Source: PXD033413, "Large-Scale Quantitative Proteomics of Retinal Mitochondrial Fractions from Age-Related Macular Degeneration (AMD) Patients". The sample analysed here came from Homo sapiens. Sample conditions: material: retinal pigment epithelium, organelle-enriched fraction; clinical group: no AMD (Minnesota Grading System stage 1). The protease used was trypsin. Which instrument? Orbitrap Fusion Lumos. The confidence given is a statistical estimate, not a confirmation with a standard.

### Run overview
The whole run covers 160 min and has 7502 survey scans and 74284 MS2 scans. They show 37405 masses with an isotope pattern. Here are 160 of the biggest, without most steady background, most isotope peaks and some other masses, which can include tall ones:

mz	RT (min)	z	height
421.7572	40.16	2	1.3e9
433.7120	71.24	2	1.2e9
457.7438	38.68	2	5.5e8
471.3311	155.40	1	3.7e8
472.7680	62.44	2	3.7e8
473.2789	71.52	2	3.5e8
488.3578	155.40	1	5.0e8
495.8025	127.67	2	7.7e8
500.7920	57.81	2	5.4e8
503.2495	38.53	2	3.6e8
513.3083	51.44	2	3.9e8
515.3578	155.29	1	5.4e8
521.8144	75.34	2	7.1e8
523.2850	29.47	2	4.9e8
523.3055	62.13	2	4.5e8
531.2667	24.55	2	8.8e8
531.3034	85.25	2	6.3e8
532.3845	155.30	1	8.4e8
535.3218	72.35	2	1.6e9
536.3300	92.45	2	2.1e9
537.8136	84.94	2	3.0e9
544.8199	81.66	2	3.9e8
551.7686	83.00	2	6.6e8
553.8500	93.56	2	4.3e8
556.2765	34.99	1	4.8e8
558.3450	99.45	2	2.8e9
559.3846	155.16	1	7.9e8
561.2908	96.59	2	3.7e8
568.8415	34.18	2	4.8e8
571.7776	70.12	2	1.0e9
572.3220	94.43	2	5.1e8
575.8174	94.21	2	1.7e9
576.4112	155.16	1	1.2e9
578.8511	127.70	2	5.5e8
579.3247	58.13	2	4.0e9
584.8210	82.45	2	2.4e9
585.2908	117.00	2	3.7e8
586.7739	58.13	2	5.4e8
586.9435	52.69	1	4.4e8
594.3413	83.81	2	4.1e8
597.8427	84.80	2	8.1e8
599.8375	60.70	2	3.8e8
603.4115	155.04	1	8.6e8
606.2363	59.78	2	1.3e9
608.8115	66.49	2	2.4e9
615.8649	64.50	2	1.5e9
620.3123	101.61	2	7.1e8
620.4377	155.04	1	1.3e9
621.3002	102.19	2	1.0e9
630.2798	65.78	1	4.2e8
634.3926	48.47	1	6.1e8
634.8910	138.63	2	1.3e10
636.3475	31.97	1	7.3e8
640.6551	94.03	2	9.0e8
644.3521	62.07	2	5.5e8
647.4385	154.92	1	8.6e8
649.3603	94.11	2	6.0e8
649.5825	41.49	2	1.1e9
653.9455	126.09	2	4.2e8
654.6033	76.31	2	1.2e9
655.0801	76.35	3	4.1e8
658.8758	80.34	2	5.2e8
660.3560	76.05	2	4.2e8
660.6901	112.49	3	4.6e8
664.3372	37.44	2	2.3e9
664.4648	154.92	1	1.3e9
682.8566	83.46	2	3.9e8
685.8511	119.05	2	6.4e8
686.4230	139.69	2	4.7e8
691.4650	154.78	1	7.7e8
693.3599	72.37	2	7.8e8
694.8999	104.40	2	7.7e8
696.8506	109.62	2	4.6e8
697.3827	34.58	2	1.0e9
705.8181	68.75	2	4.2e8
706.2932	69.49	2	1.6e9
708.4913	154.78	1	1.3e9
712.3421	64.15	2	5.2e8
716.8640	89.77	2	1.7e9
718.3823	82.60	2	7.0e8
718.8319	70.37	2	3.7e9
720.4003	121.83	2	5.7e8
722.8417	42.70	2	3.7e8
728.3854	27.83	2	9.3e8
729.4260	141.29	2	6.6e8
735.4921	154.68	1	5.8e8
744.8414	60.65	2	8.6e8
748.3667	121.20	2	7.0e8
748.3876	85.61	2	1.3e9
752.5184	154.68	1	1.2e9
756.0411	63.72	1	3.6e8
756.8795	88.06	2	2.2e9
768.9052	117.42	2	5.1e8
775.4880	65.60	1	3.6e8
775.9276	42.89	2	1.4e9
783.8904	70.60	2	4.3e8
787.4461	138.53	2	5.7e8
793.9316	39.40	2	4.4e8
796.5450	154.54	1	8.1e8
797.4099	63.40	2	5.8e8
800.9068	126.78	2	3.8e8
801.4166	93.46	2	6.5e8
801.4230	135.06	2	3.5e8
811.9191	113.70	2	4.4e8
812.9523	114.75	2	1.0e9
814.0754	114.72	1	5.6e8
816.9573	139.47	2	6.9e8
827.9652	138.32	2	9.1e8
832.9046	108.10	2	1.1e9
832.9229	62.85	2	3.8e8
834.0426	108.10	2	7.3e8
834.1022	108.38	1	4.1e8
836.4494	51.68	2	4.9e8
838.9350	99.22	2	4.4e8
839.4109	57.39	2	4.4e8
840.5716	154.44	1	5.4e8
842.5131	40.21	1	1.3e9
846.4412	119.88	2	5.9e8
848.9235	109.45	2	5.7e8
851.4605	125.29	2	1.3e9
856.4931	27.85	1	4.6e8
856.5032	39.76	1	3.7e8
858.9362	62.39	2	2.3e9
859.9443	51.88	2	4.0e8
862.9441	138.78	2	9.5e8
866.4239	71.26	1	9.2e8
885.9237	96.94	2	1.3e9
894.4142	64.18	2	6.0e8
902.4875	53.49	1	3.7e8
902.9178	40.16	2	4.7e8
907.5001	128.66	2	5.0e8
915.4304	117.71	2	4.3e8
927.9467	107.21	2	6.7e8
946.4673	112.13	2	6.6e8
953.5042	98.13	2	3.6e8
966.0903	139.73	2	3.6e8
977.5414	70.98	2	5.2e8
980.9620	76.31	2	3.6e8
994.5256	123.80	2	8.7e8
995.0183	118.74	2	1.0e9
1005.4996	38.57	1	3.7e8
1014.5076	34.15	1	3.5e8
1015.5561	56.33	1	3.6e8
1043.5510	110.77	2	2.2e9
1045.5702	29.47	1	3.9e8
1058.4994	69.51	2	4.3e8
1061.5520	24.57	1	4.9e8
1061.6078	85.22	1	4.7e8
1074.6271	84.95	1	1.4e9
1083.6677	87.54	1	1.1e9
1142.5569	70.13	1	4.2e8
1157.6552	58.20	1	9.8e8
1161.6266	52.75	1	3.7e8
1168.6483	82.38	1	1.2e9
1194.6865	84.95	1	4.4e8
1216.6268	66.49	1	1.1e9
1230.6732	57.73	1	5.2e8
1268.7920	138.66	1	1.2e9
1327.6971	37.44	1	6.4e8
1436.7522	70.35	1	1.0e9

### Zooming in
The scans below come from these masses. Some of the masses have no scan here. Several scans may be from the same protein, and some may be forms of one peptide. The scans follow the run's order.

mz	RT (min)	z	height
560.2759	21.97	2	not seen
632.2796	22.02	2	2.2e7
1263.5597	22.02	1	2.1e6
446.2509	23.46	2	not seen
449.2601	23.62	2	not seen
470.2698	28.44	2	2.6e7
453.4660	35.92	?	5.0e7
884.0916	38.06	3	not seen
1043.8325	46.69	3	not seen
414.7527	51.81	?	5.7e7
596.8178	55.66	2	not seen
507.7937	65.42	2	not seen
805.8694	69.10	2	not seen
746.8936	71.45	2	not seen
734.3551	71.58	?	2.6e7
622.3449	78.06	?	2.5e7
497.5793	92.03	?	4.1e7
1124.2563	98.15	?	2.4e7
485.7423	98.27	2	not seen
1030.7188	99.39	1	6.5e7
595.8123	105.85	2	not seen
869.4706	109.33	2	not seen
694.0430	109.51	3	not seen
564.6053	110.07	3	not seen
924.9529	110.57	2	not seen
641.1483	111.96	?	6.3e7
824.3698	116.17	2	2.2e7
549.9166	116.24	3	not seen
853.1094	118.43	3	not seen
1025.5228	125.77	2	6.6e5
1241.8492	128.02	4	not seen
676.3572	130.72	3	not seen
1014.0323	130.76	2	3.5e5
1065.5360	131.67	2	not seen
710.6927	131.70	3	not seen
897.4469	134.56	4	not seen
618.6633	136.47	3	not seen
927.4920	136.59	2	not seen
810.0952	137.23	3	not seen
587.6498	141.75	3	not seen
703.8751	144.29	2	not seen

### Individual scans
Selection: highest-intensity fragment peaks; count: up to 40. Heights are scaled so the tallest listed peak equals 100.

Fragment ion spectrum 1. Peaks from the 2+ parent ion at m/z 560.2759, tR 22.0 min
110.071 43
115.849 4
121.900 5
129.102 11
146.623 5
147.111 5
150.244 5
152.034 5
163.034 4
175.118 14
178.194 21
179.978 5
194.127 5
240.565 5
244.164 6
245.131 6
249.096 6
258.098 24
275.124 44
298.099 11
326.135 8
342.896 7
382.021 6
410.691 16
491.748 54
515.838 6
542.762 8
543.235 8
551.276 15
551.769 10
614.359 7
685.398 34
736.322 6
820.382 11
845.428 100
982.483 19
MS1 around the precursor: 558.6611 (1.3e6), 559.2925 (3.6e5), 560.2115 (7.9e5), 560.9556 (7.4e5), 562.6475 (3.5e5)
Annotation: 175.118: y1 +R; 614.359: y6; 685.398: y7 +A; 845.428: y8 +C[Carbamidomethyl]; 982.483: y9 +H; 491.748: y9^2; 275.124: b2 +HH; 551.276: prec-H2O^2; 551.769: prec-NH3^2; 110.071: Imm-H
Ranked matches:
1. HHC[Carbamidomethyl]AAITPGR | 0.99
From: Golgi apparatus protein 1 (GLG1, Q92896)

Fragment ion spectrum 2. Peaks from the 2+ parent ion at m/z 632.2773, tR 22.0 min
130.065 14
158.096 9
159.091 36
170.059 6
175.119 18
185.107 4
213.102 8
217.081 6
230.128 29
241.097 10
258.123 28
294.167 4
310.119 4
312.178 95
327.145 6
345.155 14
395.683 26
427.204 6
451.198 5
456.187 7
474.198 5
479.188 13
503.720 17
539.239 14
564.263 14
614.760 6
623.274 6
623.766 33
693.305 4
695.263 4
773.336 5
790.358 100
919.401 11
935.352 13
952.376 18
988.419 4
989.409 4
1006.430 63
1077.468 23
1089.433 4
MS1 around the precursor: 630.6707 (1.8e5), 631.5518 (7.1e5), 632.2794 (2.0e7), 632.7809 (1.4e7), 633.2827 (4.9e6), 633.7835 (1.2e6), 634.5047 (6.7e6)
Annotation: 175.119: y1 +R; 312.178: y2 +H; 427.204: y3 +D; 564.263: y4 +H; 693.305: y5 +E; 790.358: y6 +P; 395.683: y6^2; 919.401: y7 +E; 1006.430: y8 +S; 503.720: y8^2; 1077.468: y9 +A; 539.239: y9^2; 258.123: b2 +WA; 345.155: b3 +S; 474.198: b4 +E; 952.376: b8; 1089.433: b9 +H; 294.167: y2-H2O; 773.336: y6-NH3; 451.198: y7-H2O^2; 988.419: y8-H2O; 989.409: y8-NH3; 327.145: b3-H2O; 456.187: b4-H2O; 230.128: a2; 623.274: prec-H2O^2; 623.766: prec-NH3^2; 217.081: int(SE); 479.188: int(PEHD); 159.091: Imm-W
Ranked matches:
1. WASEPEHDHR | 0.99
From: Cytochrome c1, heme protein, mitochondrial (CYC1, P08574)

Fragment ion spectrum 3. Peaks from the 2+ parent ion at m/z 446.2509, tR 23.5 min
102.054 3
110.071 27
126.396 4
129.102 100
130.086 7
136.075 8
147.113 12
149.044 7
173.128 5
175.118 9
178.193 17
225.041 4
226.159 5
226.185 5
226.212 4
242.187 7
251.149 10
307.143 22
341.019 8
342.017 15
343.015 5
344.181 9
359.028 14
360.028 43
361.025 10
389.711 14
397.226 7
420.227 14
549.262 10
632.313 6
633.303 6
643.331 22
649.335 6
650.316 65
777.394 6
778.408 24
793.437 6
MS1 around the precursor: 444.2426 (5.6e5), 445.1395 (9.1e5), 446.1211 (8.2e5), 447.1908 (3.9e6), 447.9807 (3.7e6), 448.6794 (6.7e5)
Annotation: 147.113: y1 +K; 307.143: y2 +C[Carbamidomethyl]; 420.227: y3 +L; 549.262: y4 +E; 650.316: y5 +T; 778.408: y6 +K; 389.711: y6^2; 242.187: b2 +IK; 129.102: y1-H2O; 130.086: y1-NH3; 632.313: y5-H2O; 344.181: int(TEL); 102.054: Imm-E
Ranked matches:
1. IKTELC[Carbamidomethyl]K | 0.99
From: Golgi apparatus protein 1 (GLG1, Q92896)

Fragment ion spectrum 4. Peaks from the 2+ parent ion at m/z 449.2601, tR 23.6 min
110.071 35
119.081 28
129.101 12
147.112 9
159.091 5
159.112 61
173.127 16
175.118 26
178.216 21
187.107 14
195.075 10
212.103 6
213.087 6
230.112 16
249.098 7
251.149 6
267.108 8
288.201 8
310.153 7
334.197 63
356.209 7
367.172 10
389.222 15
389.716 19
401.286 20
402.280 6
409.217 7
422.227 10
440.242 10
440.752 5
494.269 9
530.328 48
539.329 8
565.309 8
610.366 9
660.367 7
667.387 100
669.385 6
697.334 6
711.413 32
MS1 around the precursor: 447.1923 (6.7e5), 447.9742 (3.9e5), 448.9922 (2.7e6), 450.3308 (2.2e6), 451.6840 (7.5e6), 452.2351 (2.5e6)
Annotation: 147.112: y1 +K; 539.329: y5; 610.366: y6 +A; 711.413: y7 +T; 356.209: y7^2; 187.107: b2 +SV; 129.101: y1-H2O; 159.112: a2; 440.752: prec-NH3^2; 409.217: int(VTAH); 110.071: Imm-H
Ranked matches:
1. SVTAHLAAK | 0.98
From: UDP-glucose:glycoprotein glucosyltransferase 2 (UGGT2, Q9NYU1)

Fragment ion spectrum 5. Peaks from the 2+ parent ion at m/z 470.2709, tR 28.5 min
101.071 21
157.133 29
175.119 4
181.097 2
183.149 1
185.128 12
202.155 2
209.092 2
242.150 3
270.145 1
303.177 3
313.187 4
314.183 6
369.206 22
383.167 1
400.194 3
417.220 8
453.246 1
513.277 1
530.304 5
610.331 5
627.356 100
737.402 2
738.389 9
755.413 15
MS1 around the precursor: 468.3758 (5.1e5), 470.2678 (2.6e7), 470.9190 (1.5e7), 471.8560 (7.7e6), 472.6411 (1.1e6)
Annotation: 175.119: y1 +R; 303.177: y2 +Q; 417.220: y3 +N; 530.304: y4 +L; 627.356: y5 +P; 314.183: y5^2; 755.413: y6 +Q; 185.128: b2 +AL; 313.187: b3 +Q; 400.194: y3-NH3; 513.277: y4-NH3; 610.331: y5-NH3; 738.389: y6-NH3; 157.133: a2; 242.150: int(LQ); 453.246: int(QPLN); 101.071: Imm-Q
Ranked matches:
1. ALQPLNQR | 0.99
From: Carbonic anhydrase 14 (CA14, Q9ULX7)

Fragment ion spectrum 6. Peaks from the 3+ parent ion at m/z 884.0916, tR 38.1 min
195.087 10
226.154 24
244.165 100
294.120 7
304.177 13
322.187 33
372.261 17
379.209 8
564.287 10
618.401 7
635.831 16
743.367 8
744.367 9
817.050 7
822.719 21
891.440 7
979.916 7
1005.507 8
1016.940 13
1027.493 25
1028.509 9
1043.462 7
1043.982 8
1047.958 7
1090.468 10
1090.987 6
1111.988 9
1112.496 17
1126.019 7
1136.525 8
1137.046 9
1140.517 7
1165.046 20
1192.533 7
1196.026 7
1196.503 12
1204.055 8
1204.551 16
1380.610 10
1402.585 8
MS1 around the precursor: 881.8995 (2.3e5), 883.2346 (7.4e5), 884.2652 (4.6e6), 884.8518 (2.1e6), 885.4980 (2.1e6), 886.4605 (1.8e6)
Annotation: 244.165: y2 +PK; 372.261: y3 +K; 618.401: y5 +FV; 635.831: y10^2; 1043.982: y17^2; 1136.525: y19^2 +GQ; 1165.046: y20^2 +G; 822.719: y21^3 +H; 322.187: b3 +LAH; 379.209: b4 +G; 564.287: b6 +GQ; 1005.507: b10; 1380.610: b13 +MED; 1016.940: b18^2; 1090.468: b19^2 +F; 1204.055: b21^2 +VK; 226.154: y2-H2O; 304.177: b3-H2O; 195.087: int(HG); 1204.551: b21^2 iso1
Ranked matches:
1. LAHGGQVNLDMEDHRDEDFVKPK | 0.90
From: NSFL1 cofactor p47 (NSFL1C, Q9UNZ2)

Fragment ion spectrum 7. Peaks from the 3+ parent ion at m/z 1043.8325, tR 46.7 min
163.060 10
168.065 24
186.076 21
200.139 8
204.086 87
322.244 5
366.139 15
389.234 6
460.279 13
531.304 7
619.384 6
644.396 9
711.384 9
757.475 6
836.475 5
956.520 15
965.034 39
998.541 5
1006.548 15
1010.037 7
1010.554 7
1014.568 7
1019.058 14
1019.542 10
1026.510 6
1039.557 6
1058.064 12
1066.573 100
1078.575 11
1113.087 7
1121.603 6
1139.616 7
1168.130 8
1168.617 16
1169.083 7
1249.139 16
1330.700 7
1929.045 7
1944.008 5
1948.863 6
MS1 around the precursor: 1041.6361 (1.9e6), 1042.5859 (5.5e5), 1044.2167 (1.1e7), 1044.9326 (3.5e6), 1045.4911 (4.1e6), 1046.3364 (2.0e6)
Annotation: 389.234: y3 +LEK; 460.279: y4 +A; 531.304: y5 +A; 644.396: y6 +L; 757.475: y7 +I; 1014.568: y9 +QE; 1026.510: b9-NH3; 200.139: a2; 168.065: ox HexNAc-2H2O; 186.076: ox HexNAc-H2O; 204.086: ox HexNAc; 366.139: ox HexHexNAc; 711.384: Y1^3; 965.034: Y0^2; 1066.573: Y1^2; 1139.616: Y1+Fuc^2; 1168.130: Y2^2; 1249.139: Y3^2; 1929.045: Y0
Ranked matches:
1. NLEKN[Glycan:HexNAc2Hex4Fuc1]STKQEILAALEK | 0.90
From: Prosaposin (PSAP, P07602)

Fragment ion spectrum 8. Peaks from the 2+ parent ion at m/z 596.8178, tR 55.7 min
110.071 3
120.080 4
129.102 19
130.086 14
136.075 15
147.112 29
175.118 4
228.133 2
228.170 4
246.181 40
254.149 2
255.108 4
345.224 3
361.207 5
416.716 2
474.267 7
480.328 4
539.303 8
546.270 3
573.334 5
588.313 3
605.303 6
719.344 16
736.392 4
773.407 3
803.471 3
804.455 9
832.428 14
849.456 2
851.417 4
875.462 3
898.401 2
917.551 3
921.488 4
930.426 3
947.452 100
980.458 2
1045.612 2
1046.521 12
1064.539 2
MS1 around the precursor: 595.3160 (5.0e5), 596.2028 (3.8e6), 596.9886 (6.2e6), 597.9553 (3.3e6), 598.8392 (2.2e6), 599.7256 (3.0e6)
Annotation: 147.112: y1 +K; 246.181: y2 +V; 361.207: y3 +D; 539.303: y9^2; 605.303: b5; 719.344: b6 +N; 832.428: b7 +L; 416.716: b7^2; 947.452: b8 +D; 1046.521: b9 +V; 129.102: y1-H2O; 130.086: y1-NH3; 228.170: y2-H2O; 255.108: b2-NH3; 930.426: b8-NH3; 228.133: int(NL); 120.080: Imm-F
Ranked matches:
1. DRFSVNLDVK | 0.99
From: Alpha-crystallin B chain (CRYAB, P02511)
Probable co-eluting peptide: NKDQGTYEDYVEGLR, charge 3, m/z 596.28; its peaks: 175.118: y1; 345.224: y3; 474.267: y4; 573.334: y5; 736.392: y6; 851.417: y7; 980.458: y8

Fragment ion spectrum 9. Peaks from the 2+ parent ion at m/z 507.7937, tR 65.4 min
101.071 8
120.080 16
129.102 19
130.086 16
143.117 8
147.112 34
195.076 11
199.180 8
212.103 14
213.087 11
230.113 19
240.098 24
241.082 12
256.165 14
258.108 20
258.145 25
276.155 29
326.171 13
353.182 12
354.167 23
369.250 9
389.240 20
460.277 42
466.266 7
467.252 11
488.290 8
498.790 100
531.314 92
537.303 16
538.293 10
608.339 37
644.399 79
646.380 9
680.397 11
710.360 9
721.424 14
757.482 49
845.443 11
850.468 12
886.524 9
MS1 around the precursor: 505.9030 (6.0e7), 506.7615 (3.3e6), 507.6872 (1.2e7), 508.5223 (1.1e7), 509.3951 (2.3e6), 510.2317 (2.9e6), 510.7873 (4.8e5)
Annotation: 147.112: y1 +K; 276.155: y2 +E; 389.240: y3 +L; 460.277: y4 +A; 531.314: y5 +A; 644.399: y6 +L; 757.482: y7 +I; 886.524: y8 +E; 258.108: b2 +QE; 129.102: y1-H2O; 130.086: y1-NH3; 258.145: y2-H2O; 240.098: b2-H2O; 241.082: b2-NH3; 353.182: b3-H2O; 354.167: b3-NH3; 466.266: b4-H2O; 467.252: b4-NH3; 537.303: b5-H2O; 608.339: b6-H2O; 721.424: b7-H2O; 850.468: b8-H2O; 101.071: a1; 230.113: a2; 498.790: prec-H2O^2; 256.165: int(LAA); 369.250: int(ILAA)
Ranked matches:
1. QEILAALEK | 0.99
From: Prosaposin (PSAP, P07602)

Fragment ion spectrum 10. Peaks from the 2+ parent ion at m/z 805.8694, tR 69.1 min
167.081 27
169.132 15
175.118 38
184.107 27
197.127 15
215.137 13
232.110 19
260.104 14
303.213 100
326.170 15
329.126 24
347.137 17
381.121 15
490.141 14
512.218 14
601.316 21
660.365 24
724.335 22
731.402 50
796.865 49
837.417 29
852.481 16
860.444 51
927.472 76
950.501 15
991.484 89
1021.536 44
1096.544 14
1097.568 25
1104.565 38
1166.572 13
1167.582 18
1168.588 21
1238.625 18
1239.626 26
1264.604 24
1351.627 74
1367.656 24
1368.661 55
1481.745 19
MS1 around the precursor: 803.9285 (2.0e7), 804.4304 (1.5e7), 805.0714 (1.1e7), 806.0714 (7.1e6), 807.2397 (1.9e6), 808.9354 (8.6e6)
Annotation: 175.118: y1 +R; 303.213: y2 +K; 660.365: y5 +LED; 731.402: y6 +A; 860.444: y7 +E; 991.484: y8 +M; 1104.565: y9 +L; 1264.604: y10 +C[Carbamidomethyl]; 1351.627: y11 +S; 260.104: b2 +QM; 347.137: b3 +S; 329.126: b3-H2O; 490.141: b4-NH3; 232.110: a2; 796.865: prec-H2O^2
Ranked matches:
1. QMSC[Carbamidomethyl]LMEALEDKR | 0.99
From: Golgi apparatus protein 1 (GLG1, Q92896)

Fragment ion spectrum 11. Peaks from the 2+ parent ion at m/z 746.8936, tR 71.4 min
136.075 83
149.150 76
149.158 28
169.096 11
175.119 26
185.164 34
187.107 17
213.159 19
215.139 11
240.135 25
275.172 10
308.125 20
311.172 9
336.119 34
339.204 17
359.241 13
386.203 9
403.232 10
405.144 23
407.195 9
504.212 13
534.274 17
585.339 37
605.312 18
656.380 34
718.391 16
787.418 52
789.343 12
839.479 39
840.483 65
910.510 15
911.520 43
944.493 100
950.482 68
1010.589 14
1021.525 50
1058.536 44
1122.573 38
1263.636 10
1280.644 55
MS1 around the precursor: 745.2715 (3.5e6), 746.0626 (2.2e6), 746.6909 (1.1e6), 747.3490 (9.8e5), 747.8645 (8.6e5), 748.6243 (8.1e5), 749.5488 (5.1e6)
Annotation: 175.119: y1 +R; 359.241: y3 +AL; 585.339: y5 +PE; 656.380: y6 +A; 787.418: y7 +M; 950.482: y8 +Y; 1021.525: y9 +A; 1122.573: y10 +T; 1280.644: y12 +GT; 213.159: b2 +IV; 1263.636: y12-NH3; 185.164: a2; 136.075: Imm-Y
Ranked matches:
1. IVGTTAYMAPEALR | 0.99
From: Interleukin-1 receptor-associated kinase 4 (IRAK4, Q9NWZ3)

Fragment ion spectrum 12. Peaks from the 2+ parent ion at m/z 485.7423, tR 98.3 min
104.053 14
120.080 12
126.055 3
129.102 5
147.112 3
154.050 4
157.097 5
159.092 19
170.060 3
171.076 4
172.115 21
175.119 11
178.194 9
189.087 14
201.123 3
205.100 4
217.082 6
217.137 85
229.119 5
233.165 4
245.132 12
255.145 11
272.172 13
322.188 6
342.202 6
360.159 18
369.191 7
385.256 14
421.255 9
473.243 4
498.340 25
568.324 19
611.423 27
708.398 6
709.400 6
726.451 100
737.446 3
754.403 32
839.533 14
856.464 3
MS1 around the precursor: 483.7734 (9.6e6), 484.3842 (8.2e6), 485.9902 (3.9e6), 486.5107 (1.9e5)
Annotation: 175.119: y1 +R; 322.188: y2 +F; 421.255: y3 +V; 568.324: y4 +F; 754.403: y5 +W; 217.082: b2 +SE; 369.191: y5-NH3^2; 189.087: a2; 120.080: Imm-F; 159.092: Imm-W
Ranked matches:
1. SEWFVFR | 0.99
From: Serine/threonine-protein kinase Sgk3 (SGK3, Q96BR1)
Probable co-eluting peptide: MIDLIIPR, charge 2, m/z 485.79; its peaks: 245.132: b2; 272.172: y2; 360.159: b3; 385.256: y3; 473.243: b4; 498.340: y4; 611.423: y5; 726.451: y6; 839.533: y7

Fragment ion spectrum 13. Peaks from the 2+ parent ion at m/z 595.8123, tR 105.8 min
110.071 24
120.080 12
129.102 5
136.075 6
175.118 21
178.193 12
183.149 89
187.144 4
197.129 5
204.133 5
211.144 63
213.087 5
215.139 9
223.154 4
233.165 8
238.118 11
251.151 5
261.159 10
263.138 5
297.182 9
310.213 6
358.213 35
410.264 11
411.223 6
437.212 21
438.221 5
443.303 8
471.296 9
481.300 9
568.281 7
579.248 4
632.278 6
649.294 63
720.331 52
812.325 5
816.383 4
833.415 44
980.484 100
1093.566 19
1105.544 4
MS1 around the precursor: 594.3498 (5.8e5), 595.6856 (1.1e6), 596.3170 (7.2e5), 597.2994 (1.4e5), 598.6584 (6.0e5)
Annotation: nothing assigned
Ranked matches: no peptide assigned

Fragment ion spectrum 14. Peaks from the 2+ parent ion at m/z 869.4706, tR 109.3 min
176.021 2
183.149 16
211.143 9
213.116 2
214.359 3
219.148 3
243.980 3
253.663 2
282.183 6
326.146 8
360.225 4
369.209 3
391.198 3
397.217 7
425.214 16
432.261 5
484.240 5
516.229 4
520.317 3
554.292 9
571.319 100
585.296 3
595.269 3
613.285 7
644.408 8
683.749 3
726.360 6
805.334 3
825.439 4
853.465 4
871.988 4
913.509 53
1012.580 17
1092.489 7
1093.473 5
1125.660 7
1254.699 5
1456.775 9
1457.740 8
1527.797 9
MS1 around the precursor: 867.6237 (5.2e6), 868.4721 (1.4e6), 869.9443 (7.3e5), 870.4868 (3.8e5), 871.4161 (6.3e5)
Annotation: 432.261: y4; 644.408: y6 +IV; 913.509: y9 +PGD; 1012.580: y10 +V; 1125.660: y11 +I; 1254.699: y12 +E; 1456.775: y14 +SD; 1527.797: y15 +A; 211.143: b2 +PI; 282.183: b3 +A; 369.209: b4 +S; 484.240: b5 +D; 613.285: b6 +E; 726.360: b7 +I; 825.439: b8 +V; 595.269: b6-H2O; 183.149: a2
Ranked matches:
1. PIASDEIVPGDIVSIGR | 0.99
From: Endoplasmic reticulum transmembrane helix translocase (ATP13A1, Q9HD20)

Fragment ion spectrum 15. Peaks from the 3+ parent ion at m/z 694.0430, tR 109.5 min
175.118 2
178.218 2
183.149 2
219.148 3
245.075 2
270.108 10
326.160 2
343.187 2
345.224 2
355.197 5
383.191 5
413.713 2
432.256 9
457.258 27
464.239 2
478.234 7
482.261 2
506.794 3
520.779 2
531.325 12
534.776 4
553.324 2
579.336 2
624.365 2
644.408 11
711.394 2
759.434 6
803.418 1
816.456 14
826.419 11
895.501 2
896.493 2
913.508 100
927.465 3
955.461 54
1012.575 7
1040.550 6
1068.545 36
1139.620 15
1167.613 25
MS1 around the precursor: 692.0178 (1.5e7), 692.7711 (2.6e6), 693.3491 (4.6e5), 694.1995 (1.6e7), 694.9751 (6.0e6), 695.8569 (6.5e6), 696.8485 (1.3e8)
Relative to scan 14, the neutral mass is about 342.18 Da heavier. The peaks in common include that scan's y4, y6, y9 and y10. Shifted by that mass: that scan's b2 to 553.324 (b4 here), b3 to 624.365 (b5 here), b4 to 711.394 (b6 here), b5 to 826.419 (b7 here), b6 to 955.461 (b8 here).
Annotation: 175.118: y1 +R; 345.224: y3 +IG; 432.256: y4 +S; 531.325: y5 +V; 644.408: y6 +I; 759.434: y7 +D; 816.456: y8 +G; 913.508: y9 +P; 457.258: y9^2; 1012.575: y10 +V; 506.794: y10^2; 343.187: b2 +WR; 553.324: b4 +PI; 624.365: b5 +A; 711.394: b6 +S; 826.419: b7 +D; 413.713: b7^2; 955.461: b8 +E; 478.234: b8^2; 1068.545: b9 +I; 534.776: b9^2; 1167.613: b10 +V; 895.501: y9-H2O; 326.160: b2-NH3; 927.465: a8; 1040.550: a9; 1139.620: a10; 245.075: int(DE); 270.108: int(PGD); 383.191: int(PGDI); 482.261: int(PGDIV)
Ranked matches:
1. WRPIASDEIVPGDIVSIGR | 0.99
From: Endoplasmic reticulum transmembrane helix translocase (ATP13A1, Q9HD20)

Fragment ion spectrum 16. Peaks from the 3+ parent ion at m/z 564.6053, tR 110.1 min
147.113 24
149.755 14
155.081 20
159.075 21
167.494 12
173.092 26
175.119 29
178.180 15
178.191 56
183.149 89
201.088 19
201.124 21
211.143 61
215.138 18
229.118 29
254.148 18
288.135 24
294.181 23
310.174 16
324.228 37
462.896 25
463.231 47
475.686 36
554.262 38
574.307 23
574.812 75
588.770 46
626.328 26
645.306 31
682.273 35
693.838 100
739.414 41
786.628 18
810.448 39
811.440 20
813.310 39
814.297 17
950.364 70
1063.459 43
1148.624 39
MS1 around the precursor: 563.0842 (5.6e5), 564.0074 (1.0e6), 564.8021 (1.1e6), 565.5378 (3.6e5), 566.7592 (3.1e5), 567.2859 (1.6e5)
Annotation: 175.119: y1 +R; 682.273: y5; 813.310: y6 +M; 950.364: y7 +H; 475.686: y7^2; 1063.459: y8 +L; 588.770: y9^2 +L; 645.306: y10^2 +I; 693.838: y11^2 +P; 462.896: y11^3; 159.075: b2 +AS; 288.135: b3-H2O; 324.228: int(PIL)
Ranked matches:
1. ASFPILLHMMC[Carbamidomethyl]SER | 0.99
From: Inositol 1,4,5-trisphosphate-gated calcium channel ITPR2 (ITPR2, Q14571)

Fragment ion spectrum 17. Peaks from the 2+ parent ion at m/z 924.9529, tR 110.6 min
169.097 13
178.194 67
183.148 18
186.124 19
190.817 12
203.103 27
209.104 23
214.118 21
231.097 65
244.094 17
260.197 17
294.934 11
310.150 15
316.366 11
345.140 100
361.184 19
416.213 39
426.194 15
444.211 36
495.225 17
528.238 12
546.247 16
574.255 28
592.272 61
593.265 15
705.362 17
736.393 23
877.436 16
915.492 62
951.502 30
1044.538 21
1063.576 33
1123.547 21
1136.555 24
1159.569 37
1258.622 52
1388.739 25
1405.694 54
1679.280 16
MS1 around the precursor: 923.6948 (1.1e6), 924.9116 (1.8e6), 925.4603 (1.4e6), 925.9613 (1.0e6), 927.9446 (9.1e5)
Annotation: 592.272: y5; 705.362: y6 +I; 915.492: y8 +PL; 1044.538: y9 +E; 1159.569: y10 +D; 1258.622: y11 +V; 1405.694: y12 +F; 231.097: b2 +TE; 345.140: b3 +N; 444.211: b4 +V; 426.194: b4-H2O; 574.255: b5-NH3; 203.103: a2; 416.213: a4; 186.124: int(NV-CO); 209.104: int(HA); 214.118: int(NV); 244.094: int(EN); 310.150: int(HAT); 361.184: int(NVF)
Ranked matches:
1. TENVFVDEPLIHATTY | 0.99
From: Kinectin (KTN1, Q86UP2)

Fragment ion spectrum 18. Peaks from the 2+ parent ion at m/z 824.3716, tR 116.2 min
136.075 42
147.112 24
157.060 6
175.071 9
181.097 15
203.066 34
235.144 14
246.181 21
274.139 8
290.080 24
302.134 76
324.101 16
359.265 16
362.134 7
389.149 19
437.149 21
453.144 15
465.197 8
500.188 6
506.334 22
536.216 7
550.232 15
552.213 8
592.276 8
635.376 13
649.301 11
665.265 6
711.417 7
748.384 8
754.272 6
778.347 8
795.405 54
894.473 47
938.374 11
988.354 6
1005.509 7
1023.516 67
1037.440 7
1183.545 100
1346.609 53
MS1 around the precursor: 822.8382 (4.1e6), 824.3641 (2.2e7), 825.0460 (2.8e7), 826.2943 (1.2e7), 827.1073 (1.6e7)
Annotation: 147.112: y1 +K; 246.181: y2 +V; 359.265: y3 +L; 506.334: y4 +F; 635.376: y5 +E; 795.405: y6 +C[Carbamidomethyl]; 894.473: y7 +V; 1023.516: y8 +E; 1183.545: y9 +C[Carbamidomethyl]; 592.276: y9^2; 1346.609: y10 +Y; 203.066: b2 +SD; 302.134: b3 +V; 465.197: b4 +Y; 754.272: b6 +C[Carbamidomethyl]E; 1005.509: y8-H2O; 175.071: a2; 274.139: a3; 290.080: int(C[Carbamidomethyl]E); 324.101: int(YC[Carbamidomethyl]); 389.149: int(C[Carbamidomethyl]EV); 437.149: int(C[Carbamidomethyl]EF); 453.144: int(YC[Carbamidomethyl]E); 536.216: int(VC[Carbamidomethyl]EF); 550.232: int(C[Carbamidomethyl]EFL); 552.213: int(VYC[Carbamidomethyl]E); 136.075: Imm-Y
Ranked matches:
1. SDVYC[Carbamidomethyl]EVC[Carbamidomethyl]EFLVK | 0.99
From: Prosaposin (PSAP, P07602)

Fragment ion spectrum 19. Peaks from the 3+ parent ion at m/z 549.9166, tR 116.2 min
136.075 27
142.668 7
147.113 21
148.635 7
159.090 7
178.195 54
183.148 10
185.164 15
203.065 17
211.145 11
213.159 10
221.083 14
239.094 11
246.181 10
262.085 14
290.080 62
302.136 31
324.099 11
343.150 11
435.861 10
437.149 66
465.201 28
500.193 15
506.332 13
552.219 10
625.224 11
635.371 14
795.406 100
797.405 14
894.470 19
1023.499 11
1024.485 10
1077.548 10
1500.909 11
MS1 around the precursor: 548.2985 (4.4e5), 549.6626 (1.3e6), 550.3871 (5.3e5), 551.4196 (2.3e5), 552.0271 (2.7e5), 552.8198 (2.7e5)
The same neutral mass as scan 18, at another charge and at about the same time. The peaks in common include scan 18's b3, b4, y1, y2, y4, y5, y6 and y7.
Annotation: 147.113: y1 +K; 246.181: y2 +V; 506.332: y4 +FL; 635.371: y5 +E; 795.406: y6 +C[Carbamidomethyl]; 894.470: y7 +V; 203.065: b2 +SD; 302.136: b3 +V; 465.201: b4 +Y; 625.224: b5 +C[Carbamidomethyl]; 185.164: int(LV-CO); 213.159: int(LV); 262.085: int(C[Carbamidomethyl]E-CO); 290.080: int(C[Carbamidomethyl]E); 324.099: int(YC[Carbamidomethyl]); 437.149: int(C[Carbamidomethyl]EF); 136.075: Imm-Y
Ranked matches:
1. SDVYC[Carbamidomethyl]EVC[Carbamidomethyl]EFLVK | 0.99
From: Prosaposin (PSAP, P07602)

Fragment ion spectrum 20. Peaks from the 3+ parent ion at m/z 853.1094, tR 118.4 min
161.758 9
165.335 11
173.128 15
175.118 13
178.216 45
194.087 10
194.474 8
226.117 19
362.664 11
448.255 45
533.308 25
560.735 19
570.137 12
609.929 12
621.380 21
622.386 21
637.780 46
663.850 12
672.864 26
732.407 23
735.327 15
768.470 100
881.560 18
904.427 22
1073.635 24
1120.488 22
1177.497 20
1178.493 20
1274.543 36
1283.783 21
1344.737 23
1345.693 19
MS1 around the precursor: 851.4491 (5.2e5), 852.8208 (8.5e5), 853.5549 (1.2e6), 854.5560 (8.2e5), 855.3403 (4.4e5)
Annotation: 175.118: y1 +R; 735.327: y7; 1120.488: y12; 560.735: y12^2; 1177.497: y13 +G; 1274.543: y14 +P; 637.780: y14^2; 1073.635: b12; 1283.783: b14 +PL; 226.117: int(PGA); 533.308: int(PLPPGA); 1178.493: y13 iso1
Ranked matches:
1. LGLLGSPLPPGAPLPGPGSGSGSAC[Carbamidomethyl]GQR | 0.60
From: Potassium voltage-gated channel subfamily KQT member 4 (KCNQ4, P56696), if the peptide is right

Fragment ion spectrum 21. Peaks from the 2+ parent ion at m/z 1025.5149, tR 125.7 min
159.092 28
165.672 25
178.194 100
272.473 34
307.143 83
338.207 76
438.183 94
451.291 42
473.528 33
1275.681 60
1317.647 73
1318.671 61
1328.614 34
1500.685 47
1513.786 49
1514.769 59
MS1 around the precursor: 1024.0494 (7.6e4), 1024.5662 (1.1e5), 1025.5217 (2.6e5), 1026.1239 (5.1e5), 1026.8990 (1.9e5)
Annotation: 307.143: y2 +C[Carbamidomethyl]K; 438.183: y3 +M; 1328.614: y11; 1500.685: y13 +GD; 338.207: b3 +[Gln->pyro-Glu]-QLI; 451.291: b4 +L; 1317.647: b12; 1513.786: b14 +PV
Ranked matches:
1. [Gln->pyro-Glu]-QLILVGDHC[Carbamidomethyl]QLGPVVMC[Carbamidomethyl]K | 0.90
From: Regulator of nonsense transcripts 1 (UPF1, Q92900)

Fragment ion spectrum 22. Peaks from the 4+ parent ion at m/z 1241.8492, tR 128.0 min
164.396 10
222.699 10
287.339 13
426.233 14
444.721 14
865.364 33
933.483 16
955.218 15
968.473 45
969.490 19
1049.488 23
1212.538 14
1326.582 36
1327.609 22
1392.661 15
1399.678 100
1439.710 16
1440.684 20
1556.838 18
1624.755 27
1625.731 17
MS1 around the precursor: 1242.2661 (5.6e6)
Annotation: nothing assigned
Ranked matches: no peptide assigned

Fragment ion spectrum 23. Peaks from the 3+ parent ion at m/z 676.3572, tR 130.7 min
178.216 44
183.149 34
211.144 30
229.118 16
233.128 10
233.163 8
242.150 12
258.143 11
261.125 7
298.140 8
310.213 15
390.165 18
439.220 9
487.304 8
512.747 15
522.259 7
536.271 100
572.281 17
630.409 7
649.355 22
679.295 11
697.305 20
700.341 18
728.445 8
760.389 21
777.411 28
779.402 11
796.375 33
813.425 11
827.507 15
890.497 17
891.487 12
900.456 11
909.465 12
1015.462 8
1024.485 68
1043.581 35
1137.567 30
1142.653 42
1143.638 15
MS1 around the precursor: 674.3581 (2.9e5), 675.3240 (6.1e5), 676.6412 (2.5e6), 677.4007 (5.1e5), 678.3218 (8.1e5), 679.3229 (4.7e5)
Annotation: 439.220: y3 +YEK; 536.271: y4 +P; 649.355: y5 +I; 777.411: y6 +Q; 890.497: y7 +L; 891.487: y16^2; 697.305: b7; 796.375: b8 +V; 909.465: b9 +L; 1024.485: b10 +D; 512.747: b10^2; 1137.567: b11 +L; 258.143: y2-H2O; 760.389: y6-NH3; 679.295: b7-H2O; 183.149: int(IP-CO); 211.144: int(IP); 229.118: int(LD); 233.128: int(PY-CO); 242.150: int(LQ); 261.125: int(PY); 390.165: int(PYE)
Ranked matches:
1. NMGAHSVVLDLLQIPYEK | 0.99
From: Inositol 1,4,5-trisphosphate-gated calcium channel ITPR2 (ITPR2, Q14571)

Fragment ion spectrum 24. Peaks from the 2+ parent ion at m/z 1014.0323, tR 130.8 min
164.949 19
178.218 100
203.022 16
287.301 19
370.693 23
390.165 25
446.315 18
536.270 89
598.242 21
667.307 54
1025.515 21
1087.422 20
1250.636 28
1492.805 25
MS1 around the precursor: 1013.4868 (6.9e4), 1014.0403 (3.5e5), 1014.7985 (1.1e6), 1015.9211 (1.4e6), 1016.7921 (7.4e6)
Annotation: 536.270: y4; 598.242: b6; 1250.636: b12; 390.165: int(PYE)
Ranked matches:
1. NMGAHSVVLDLLQIPYEK | 0.60
From: Inositol 1,4,5-trisphosphate-gated calcium channel ITPR2 (ITPR2, Q14571), if the peptide is right

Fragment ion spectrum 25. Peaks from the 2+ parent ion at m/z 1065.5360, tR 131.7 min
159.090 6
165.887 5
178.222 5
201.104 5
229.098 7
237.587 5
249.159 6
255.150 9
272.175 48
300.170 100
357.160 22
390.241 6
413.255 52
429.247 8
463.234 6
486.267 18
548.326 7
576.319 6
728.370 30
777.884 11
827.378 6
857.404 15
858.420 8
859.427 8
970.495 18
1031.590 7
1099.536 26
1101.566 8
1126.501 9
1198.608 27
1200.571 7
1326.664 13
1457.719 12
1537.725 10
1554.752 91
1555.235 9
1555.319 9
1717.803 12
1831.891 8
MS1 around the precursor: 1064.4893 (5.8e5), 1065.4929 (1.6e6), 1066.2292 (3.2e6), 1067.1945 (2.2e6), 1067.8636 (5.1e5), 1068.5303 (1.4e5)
Annotation: 429.247: y4; 486.267: y5 +G; 728.370: y8 +GGQ; 857.404: y9 +E; 970.495: y10 +L; 1099.536: y11 +E; 1198.608: y12 +V; 1326.664: y13 +Q; 1457.719: y14 +M; 1554.752: y15 +P; 777.884: y15^2; 1717.803: y16 +Y; 300.170: b2 +WL; 413.255: b3 +L; 576.319: b4 +Y; 1537.725: y15-NH3; 272.175: a2; 548.326: a4; 201.104: int(PM-CO); 229.098: int(PM); 357.160: int(PMQ); 390.241: int(LLY); 159.090: Imm-W
Ranked matches:
1. WLLYPMQVELEGGQGPGQK | 0.99
From: Integrin alpha-7 (ITGA7, Q13683)

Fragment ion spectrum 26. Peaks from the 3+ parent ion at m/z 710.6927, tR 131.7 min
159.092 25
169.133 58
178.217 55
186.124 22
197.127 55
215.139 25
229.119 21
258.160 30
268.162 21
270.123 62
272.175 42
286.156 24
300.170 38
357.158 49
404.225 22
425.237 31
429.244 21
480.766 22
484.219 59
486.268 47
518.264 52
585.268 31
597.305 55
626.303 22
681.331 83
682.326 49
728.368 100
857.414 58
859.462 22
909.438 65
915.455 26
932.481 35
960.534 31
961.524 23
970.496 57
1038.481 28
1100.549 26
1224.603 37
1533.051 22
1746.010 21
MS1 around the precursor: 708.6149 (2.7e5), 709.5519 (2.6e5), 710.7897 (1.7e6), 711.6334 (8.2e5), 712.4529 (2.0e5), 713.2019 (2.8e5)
The same neutral mass as scan 25, at another charge and at about the same time. Recurring here: that scan's b2, y4, y5, y8, y9 and y10.
Annotation: 429.244: y4; 486.268: y5 +G; 728.368: y8 +GGQ; 857.414: y9 +E; 970.496: y10 +L; 300.170: b2 +WL; 932.481: b7; 597.305: y6-NH3; 915.455: b7-NH3; 272.175: a2; 357.158: int(PMQ); 585.268: int(PMQVE); 159.092: Imm-W
Ranked matches:
1. WLLYPMQVELEGGQGPGQK | 0.90
From: Integrin alpha-7 (ITGA7, Q13683)

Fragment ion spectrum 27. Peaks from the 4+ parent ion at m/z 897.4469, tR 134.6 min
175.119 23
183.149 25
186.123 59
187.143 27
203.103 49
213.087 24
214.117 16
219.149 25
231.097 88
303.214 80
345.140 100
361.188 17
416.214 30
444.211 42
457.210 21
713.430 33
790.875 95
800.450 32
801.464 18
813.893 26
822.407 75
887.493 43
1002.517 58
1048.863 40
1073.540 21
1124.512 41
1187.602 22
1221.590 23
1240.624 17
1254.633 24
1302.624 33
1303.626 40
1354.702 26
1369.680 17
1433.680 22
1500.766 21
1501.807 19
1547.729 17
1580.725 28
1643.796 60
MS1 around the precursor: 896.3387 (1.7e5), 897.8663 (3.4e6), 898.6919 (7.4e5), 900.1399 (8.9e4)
Against scan 17, this peptide measures about 1737.87 Da heavier. Shared peaks include that scan's b2, b3 and b4.
Annotation: 175.119: y1 +R; 303.214: y2 +K; 713.430: y6; 800.450: y7 +S; 887.493: y8 +S; 1002.517: y9 +D; 1187.602: y11 +NA; 1302.624: y12 +D; 1433.680: y13 +M; 1643.796: y15 +PL; 822.407: y15^2; 231.097: b2 +TE; 345.140: b3 +N; 444.211: b4 +V; 813.893: y15-NH3^2; 213.087: b2-H2O; 1240.624: b11-NH3; 203.103: a2; 416.214: a4; 186.123: int(NV-CO); 214.117: int(NV); 361.188: int(NVF); 457.210: int(PLMD); 1303.626: y12 iso1
Ranked matches:
1. TENVFVDEPLIHATTYIPLMDNADSSPVVDKR | 0.90
From: Kinectin (KTN1, Q86UP2)

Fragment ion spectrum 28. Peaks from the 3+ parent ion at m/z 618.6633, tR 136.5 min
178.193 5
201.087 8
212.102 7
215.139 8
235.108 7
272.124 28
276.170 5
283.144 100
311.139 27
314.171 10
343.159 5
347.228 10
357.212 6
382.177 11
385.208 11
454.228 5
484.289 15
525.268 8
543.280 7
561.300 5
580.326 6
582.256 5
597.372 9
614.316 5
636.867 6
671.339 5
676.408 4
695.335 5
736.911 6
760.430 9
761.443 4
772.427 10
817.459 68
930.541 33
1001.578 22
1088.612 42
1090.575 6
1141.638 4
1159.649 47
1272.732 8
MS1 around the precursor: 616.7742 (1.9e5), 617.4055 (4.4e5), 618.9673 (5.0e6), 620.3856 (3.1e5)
Annotation: 347.228: y3 +SIK; 484.289: y4 +H; 597.372: y5 +L; 760.430: y6 +Y; 817.459: y7 +G; 930.541: y8 +L; 1001.578: y9 +A; 1088.612: y10 +S; 1159.649: y11 +A; 580.326: y11^2; 1272.732: y12 +I; 636.867: y12^2; 736.911: y14^2 +AE; 772.427: y15^2 +A; 311.139: b2 +FY; 382.177: b3 +A; 582.256: b5 +AE; 695.335: b6 +I; 1141.638: y11-H2O; 283.144: a2; 201.087: int(AE); 235.108: int(YA); 272.124: int(AAE); 314.171: int(AEI); 385.208: int(AAEI)
Ranked matches:
1. FYAAEIASALGYLHSIK | 0.99
From: Serine/threonine-protein kinase Sgk3 (SGK3, Q96BR1)

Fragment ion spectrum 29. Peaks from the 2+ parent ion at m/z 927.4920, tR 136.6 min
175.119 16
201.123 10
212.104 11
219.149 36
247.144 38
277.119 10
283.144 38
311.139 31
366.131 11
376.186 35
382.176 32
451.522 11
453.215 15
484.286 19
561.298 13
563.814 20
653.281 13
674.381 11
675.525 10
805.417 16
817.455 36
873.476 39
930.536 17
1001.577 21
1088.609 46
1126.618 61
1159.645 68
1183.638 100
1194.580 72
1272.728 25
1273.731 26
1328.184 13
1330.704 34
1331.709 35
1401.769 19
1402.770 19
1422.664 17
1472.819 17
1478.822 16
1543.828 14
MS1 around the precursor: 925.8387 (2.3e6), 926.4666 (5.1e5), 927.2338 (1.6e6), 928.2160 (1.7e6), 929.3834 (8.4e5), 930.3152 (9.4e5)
The same neutral mass as scan 28, at another charge and at about the same time. Recurring here: that scan's b3, y4, y7, y8, y9, y10, y11 and y12.
Annotation: 484.286: y4; 817.455: y7 +GYL; 930.536: y8 +L; 1001.577: y9 +A; 1088.609: y10 +S; 1159.645: y11 +A; 1272.728: y12 +I; 1401.769: y13 +E; 1472.819: y14 +A; 311.139: b2 +FY; 382.176: b3 +A; 453.215: b4 +A; 283.144: a2; 1273.731: y12 iso1; 1402.770: y13 iso1
Ranked matches:
1. FYAAEIASALGYLHSIK | 0.99
From: Serine/threonine-protein kinase Sgk3 (SGK3, Q96BR1)
Probable co-eluting peptide: FVEFFGPGVAQLSIADR, charge 2, m/z 926.98; its peaks: 175.119: y1; 247.144: b2; 376.186: b3; 561.298: y5; 674.381: y6; 873.476: y8; 1126.618: y11; 1183.638: y12; 1330.704: y13

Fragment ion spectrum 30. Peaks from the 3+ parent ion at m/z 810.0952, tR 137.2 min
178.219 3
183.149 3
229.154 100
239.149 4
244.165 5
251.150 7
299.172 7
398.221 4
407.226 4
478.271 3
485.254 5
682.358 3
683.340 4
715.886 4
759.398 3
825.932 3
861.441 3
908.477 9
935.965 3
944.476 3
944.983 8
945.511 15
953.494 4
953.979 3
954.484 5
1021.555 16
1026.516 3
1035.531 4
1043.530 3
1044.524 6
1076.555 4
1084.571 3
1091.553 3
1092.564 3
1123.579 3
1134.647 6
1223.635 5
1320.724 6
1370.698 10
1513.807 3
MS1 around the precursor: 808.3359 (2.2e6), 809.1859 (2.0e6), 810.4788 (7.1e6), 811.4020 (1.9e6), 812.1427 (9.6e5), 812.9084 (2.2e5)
Annotation: 229.154: y2 +PL; 1513.807: b13; 825.932: b14^2 +H; 861.441: b15^2 +A; 239.149: b2-H2O; 682.358: b6-H2O; 683.340: b6-NH3; 1043.530: b9-H2O; 953.494: b17-H2O^2; 953.979: b17-NH3^2; 1035.531: b18-NH3^2; 1091.553: b19-H2O^2; 251.150: int(IH); 954.484: b17-NH3^2 iso1
Ranked matches:
1. QKTENVFVDEPLIHATTYIPL | 0.60
From: Kinectin (KTN1, Q86UP2), if the peptide is right

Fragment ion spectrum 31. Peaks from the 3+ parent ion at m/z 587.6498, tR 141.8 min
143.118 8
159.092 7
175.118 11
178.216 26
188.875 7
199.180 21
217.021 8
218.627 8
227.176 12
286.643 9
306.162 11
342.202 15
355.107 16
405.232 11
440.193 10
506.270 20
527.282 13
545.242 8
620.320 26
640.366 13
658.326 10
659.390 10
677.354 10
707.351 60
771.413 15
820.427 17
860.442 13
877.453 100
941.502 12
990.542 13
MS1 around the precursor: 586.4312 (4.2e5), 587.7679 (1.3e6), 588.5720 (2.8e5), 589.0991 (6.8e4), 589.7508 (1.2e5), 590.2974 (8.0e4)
Annotation: 175.118: y1 +R; 306.162: y2 +M; 405.232: y3 +V; 506.270: y4 +T; 620.320: y5 +N; 707.351: y6 +S; 820.427: y7 +L; 877.453: y8 +G; 990.542: y9 +L; 227.176: b2 +IL; 342.202: b3 +D; 640.366: b6 +IAN; 771.413: b7 +M; 941.502: b9 +LG; 860.442: y8-NH3; 199.180: a2
Ranked matches:
1. ILDIANMLGLSNTVMR | 0.99
From: Golgi SNAP receptor complex member 2 (GOSR2, O14653)

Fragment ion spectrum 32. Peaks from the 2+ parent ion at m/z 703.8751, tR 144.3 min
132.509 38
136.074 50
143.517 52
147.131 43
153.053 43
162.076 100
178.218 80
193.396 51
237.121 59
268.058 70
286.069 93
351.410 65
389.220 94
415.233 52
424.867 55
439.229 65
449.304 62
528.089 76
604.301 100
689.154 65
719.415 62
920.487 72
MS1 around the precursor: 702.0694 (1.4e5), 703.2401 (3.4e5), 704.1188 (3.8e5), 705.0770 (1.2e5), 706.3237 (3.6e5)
Annotation: 237.121: y2 +AF; 604.301: y6; 389.220: b3 +QFL
Ranked matches:
1. QFLPVAFPVGNAF | 0.55
From: Endoplasmic reticulum transmembrane helix translocase (ATP13A1, Q9HD20), if the peptide is right

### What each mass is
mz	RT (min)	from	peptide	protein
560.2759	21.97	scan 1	HHC[Carbamidomethyl]AAITPGR	GLG1
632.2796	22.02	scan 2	WASEPEHDHR	CYC1
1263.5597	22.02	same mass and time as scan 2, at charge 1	WASEPEHDHR	CYC1
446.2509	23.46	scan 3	IKTELC[Carbamidomethyl]K	GLG1
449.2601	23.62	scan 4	SVTAHLAAK	UGGT2
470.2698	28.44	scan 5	ALQPLNQR	CA14
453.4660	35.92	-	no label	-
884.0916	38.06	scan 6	LAHGGQVNLDMEDHRDEDFVKPK	NSFL1C
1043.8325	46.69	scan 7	NLEKN[Glycan:HexNAc2Hex4Fuc1]STKQEILAALEK	PSAP
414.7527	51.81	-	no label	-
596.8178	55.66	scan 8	DRFSVNLDVK	CRYAB
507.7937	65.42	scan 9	QEILAALEK	PSAP
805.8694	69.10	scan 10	QMSC[Carbamidomethyl]LMEALEDKR	GLG1
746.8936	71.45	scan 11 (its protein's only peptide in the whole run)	IVGTTAYMAPEALR	IRAK4 (rests on one peptide)
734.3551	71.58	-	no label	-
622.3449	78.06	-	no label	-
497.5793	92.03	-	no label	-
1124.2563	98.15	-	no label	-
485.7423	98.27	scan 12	SEWFVFR	SGK3
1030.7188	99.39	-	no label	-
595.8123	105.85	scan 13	no label	-
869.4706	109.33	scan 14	PIASDEIVPGDIVSIGR	ATP13A1
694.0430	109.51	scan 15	WRPIASDEIVPGDIVSIGR	ATP13A1
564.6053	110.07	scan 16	ASFPILLHMMC[Carbamidomethyl]SER	ITPR2
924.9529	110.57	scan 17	TENVFVDEPLIHATTY	KTN1
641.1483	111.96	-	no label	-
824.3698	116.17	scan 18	SDVYC[Carbamidomethyl]EVC[Carbamidomethyl]EFLVK	PSAP
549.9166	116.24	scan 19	SDVYC[Carbamidomethyl]EVC[Carbamidomethyl]EFLVK	PSAP
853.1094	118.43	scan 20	LGLLGSPLPPGAPLPGPGSGSGSAC[Carbamidomethyl]GQR (uncertain)	KCNQ4, if the peptide is right
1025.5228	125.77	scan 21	[Gln->pyro-Glu]-QLILVGDHC[Carbamidomethyl]QLGPVVMC[Carbamidomethyl]K	UPF1
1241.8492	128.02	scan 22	no label	-
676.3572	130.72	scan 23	NMGAHSVVLDLLQIPYEK	ITPR2
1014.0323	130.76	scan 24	NMGAHSVVLDLLQIPYEK (uncertain)	ITPR2, if the peptide is right
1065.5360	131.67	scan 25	WLLYPMQVELEGGQGPGQK	ITGA7
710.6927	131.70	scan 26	WLLYPMQVELEGGQGPGQK	ITGA7
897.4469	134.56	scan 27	TENVFVDEPLIHATTYIPLMDNADSSPVVDKR	KTN1
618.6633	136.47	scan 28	FYAAEIASALGYLHSIK	SGK3
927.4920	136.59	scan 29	FYAAEIASALGYLHSIK	SGK3
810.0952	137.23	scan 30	QKTENVFVDEPLIHATTYIPL (uncertain)	KTN1, if the peptide is right
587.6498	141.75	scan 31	ILDIANMLGLSNTVMR	GOSR2
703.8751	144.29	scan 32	QFLPVAFPVGNAF (uncertain)	ATP13A1, if the peptide is right

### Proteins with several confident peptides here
- Scans 1, 3 and 10: 3 peptides of Golgi apparatus protein 1 (GLG1, Q92896). These scans cover residues 1041-1047, 1077-1086 and 1089-1101 of its 1179 residues.
- Scans 7, 9, 18 and 19: 3 peptides of Prosaposin (PSAP, P07602). These scans cover residues 311-323 and 422-438 of its 524 residues.
- Scans 12, 28 and 29: 2 peptides of Serine/threonine-protein kinase Sgk3 (SGK3, Q96BR1). These scans cover residues 43-49 and 265-281 of its 496 residues.
- Scans 14 and 15: 2 peptides of Endoplasmic reticulum transmembrane helix translocase (ATP13A1, Q9HD20). These scans cover residues 309-327 of its 1204 residues. Scan 32 may belong here too.
- Scans 16 and 23: 2 peptides of Inositol 1,4,5-trisphosphate-gated calcium channel ITPR2 (ITPR2, Q14571). These scans cover residues 1209-1226 and 1350-1363 of its 2701 residues. Scan 24 may belong here too.
- Scans 17 and 27: 2 peptides of Kinectin (KTN1, Q86UP2). These scans cover residues 218-249 of its 1357 residues. Scan 30 may belong here too.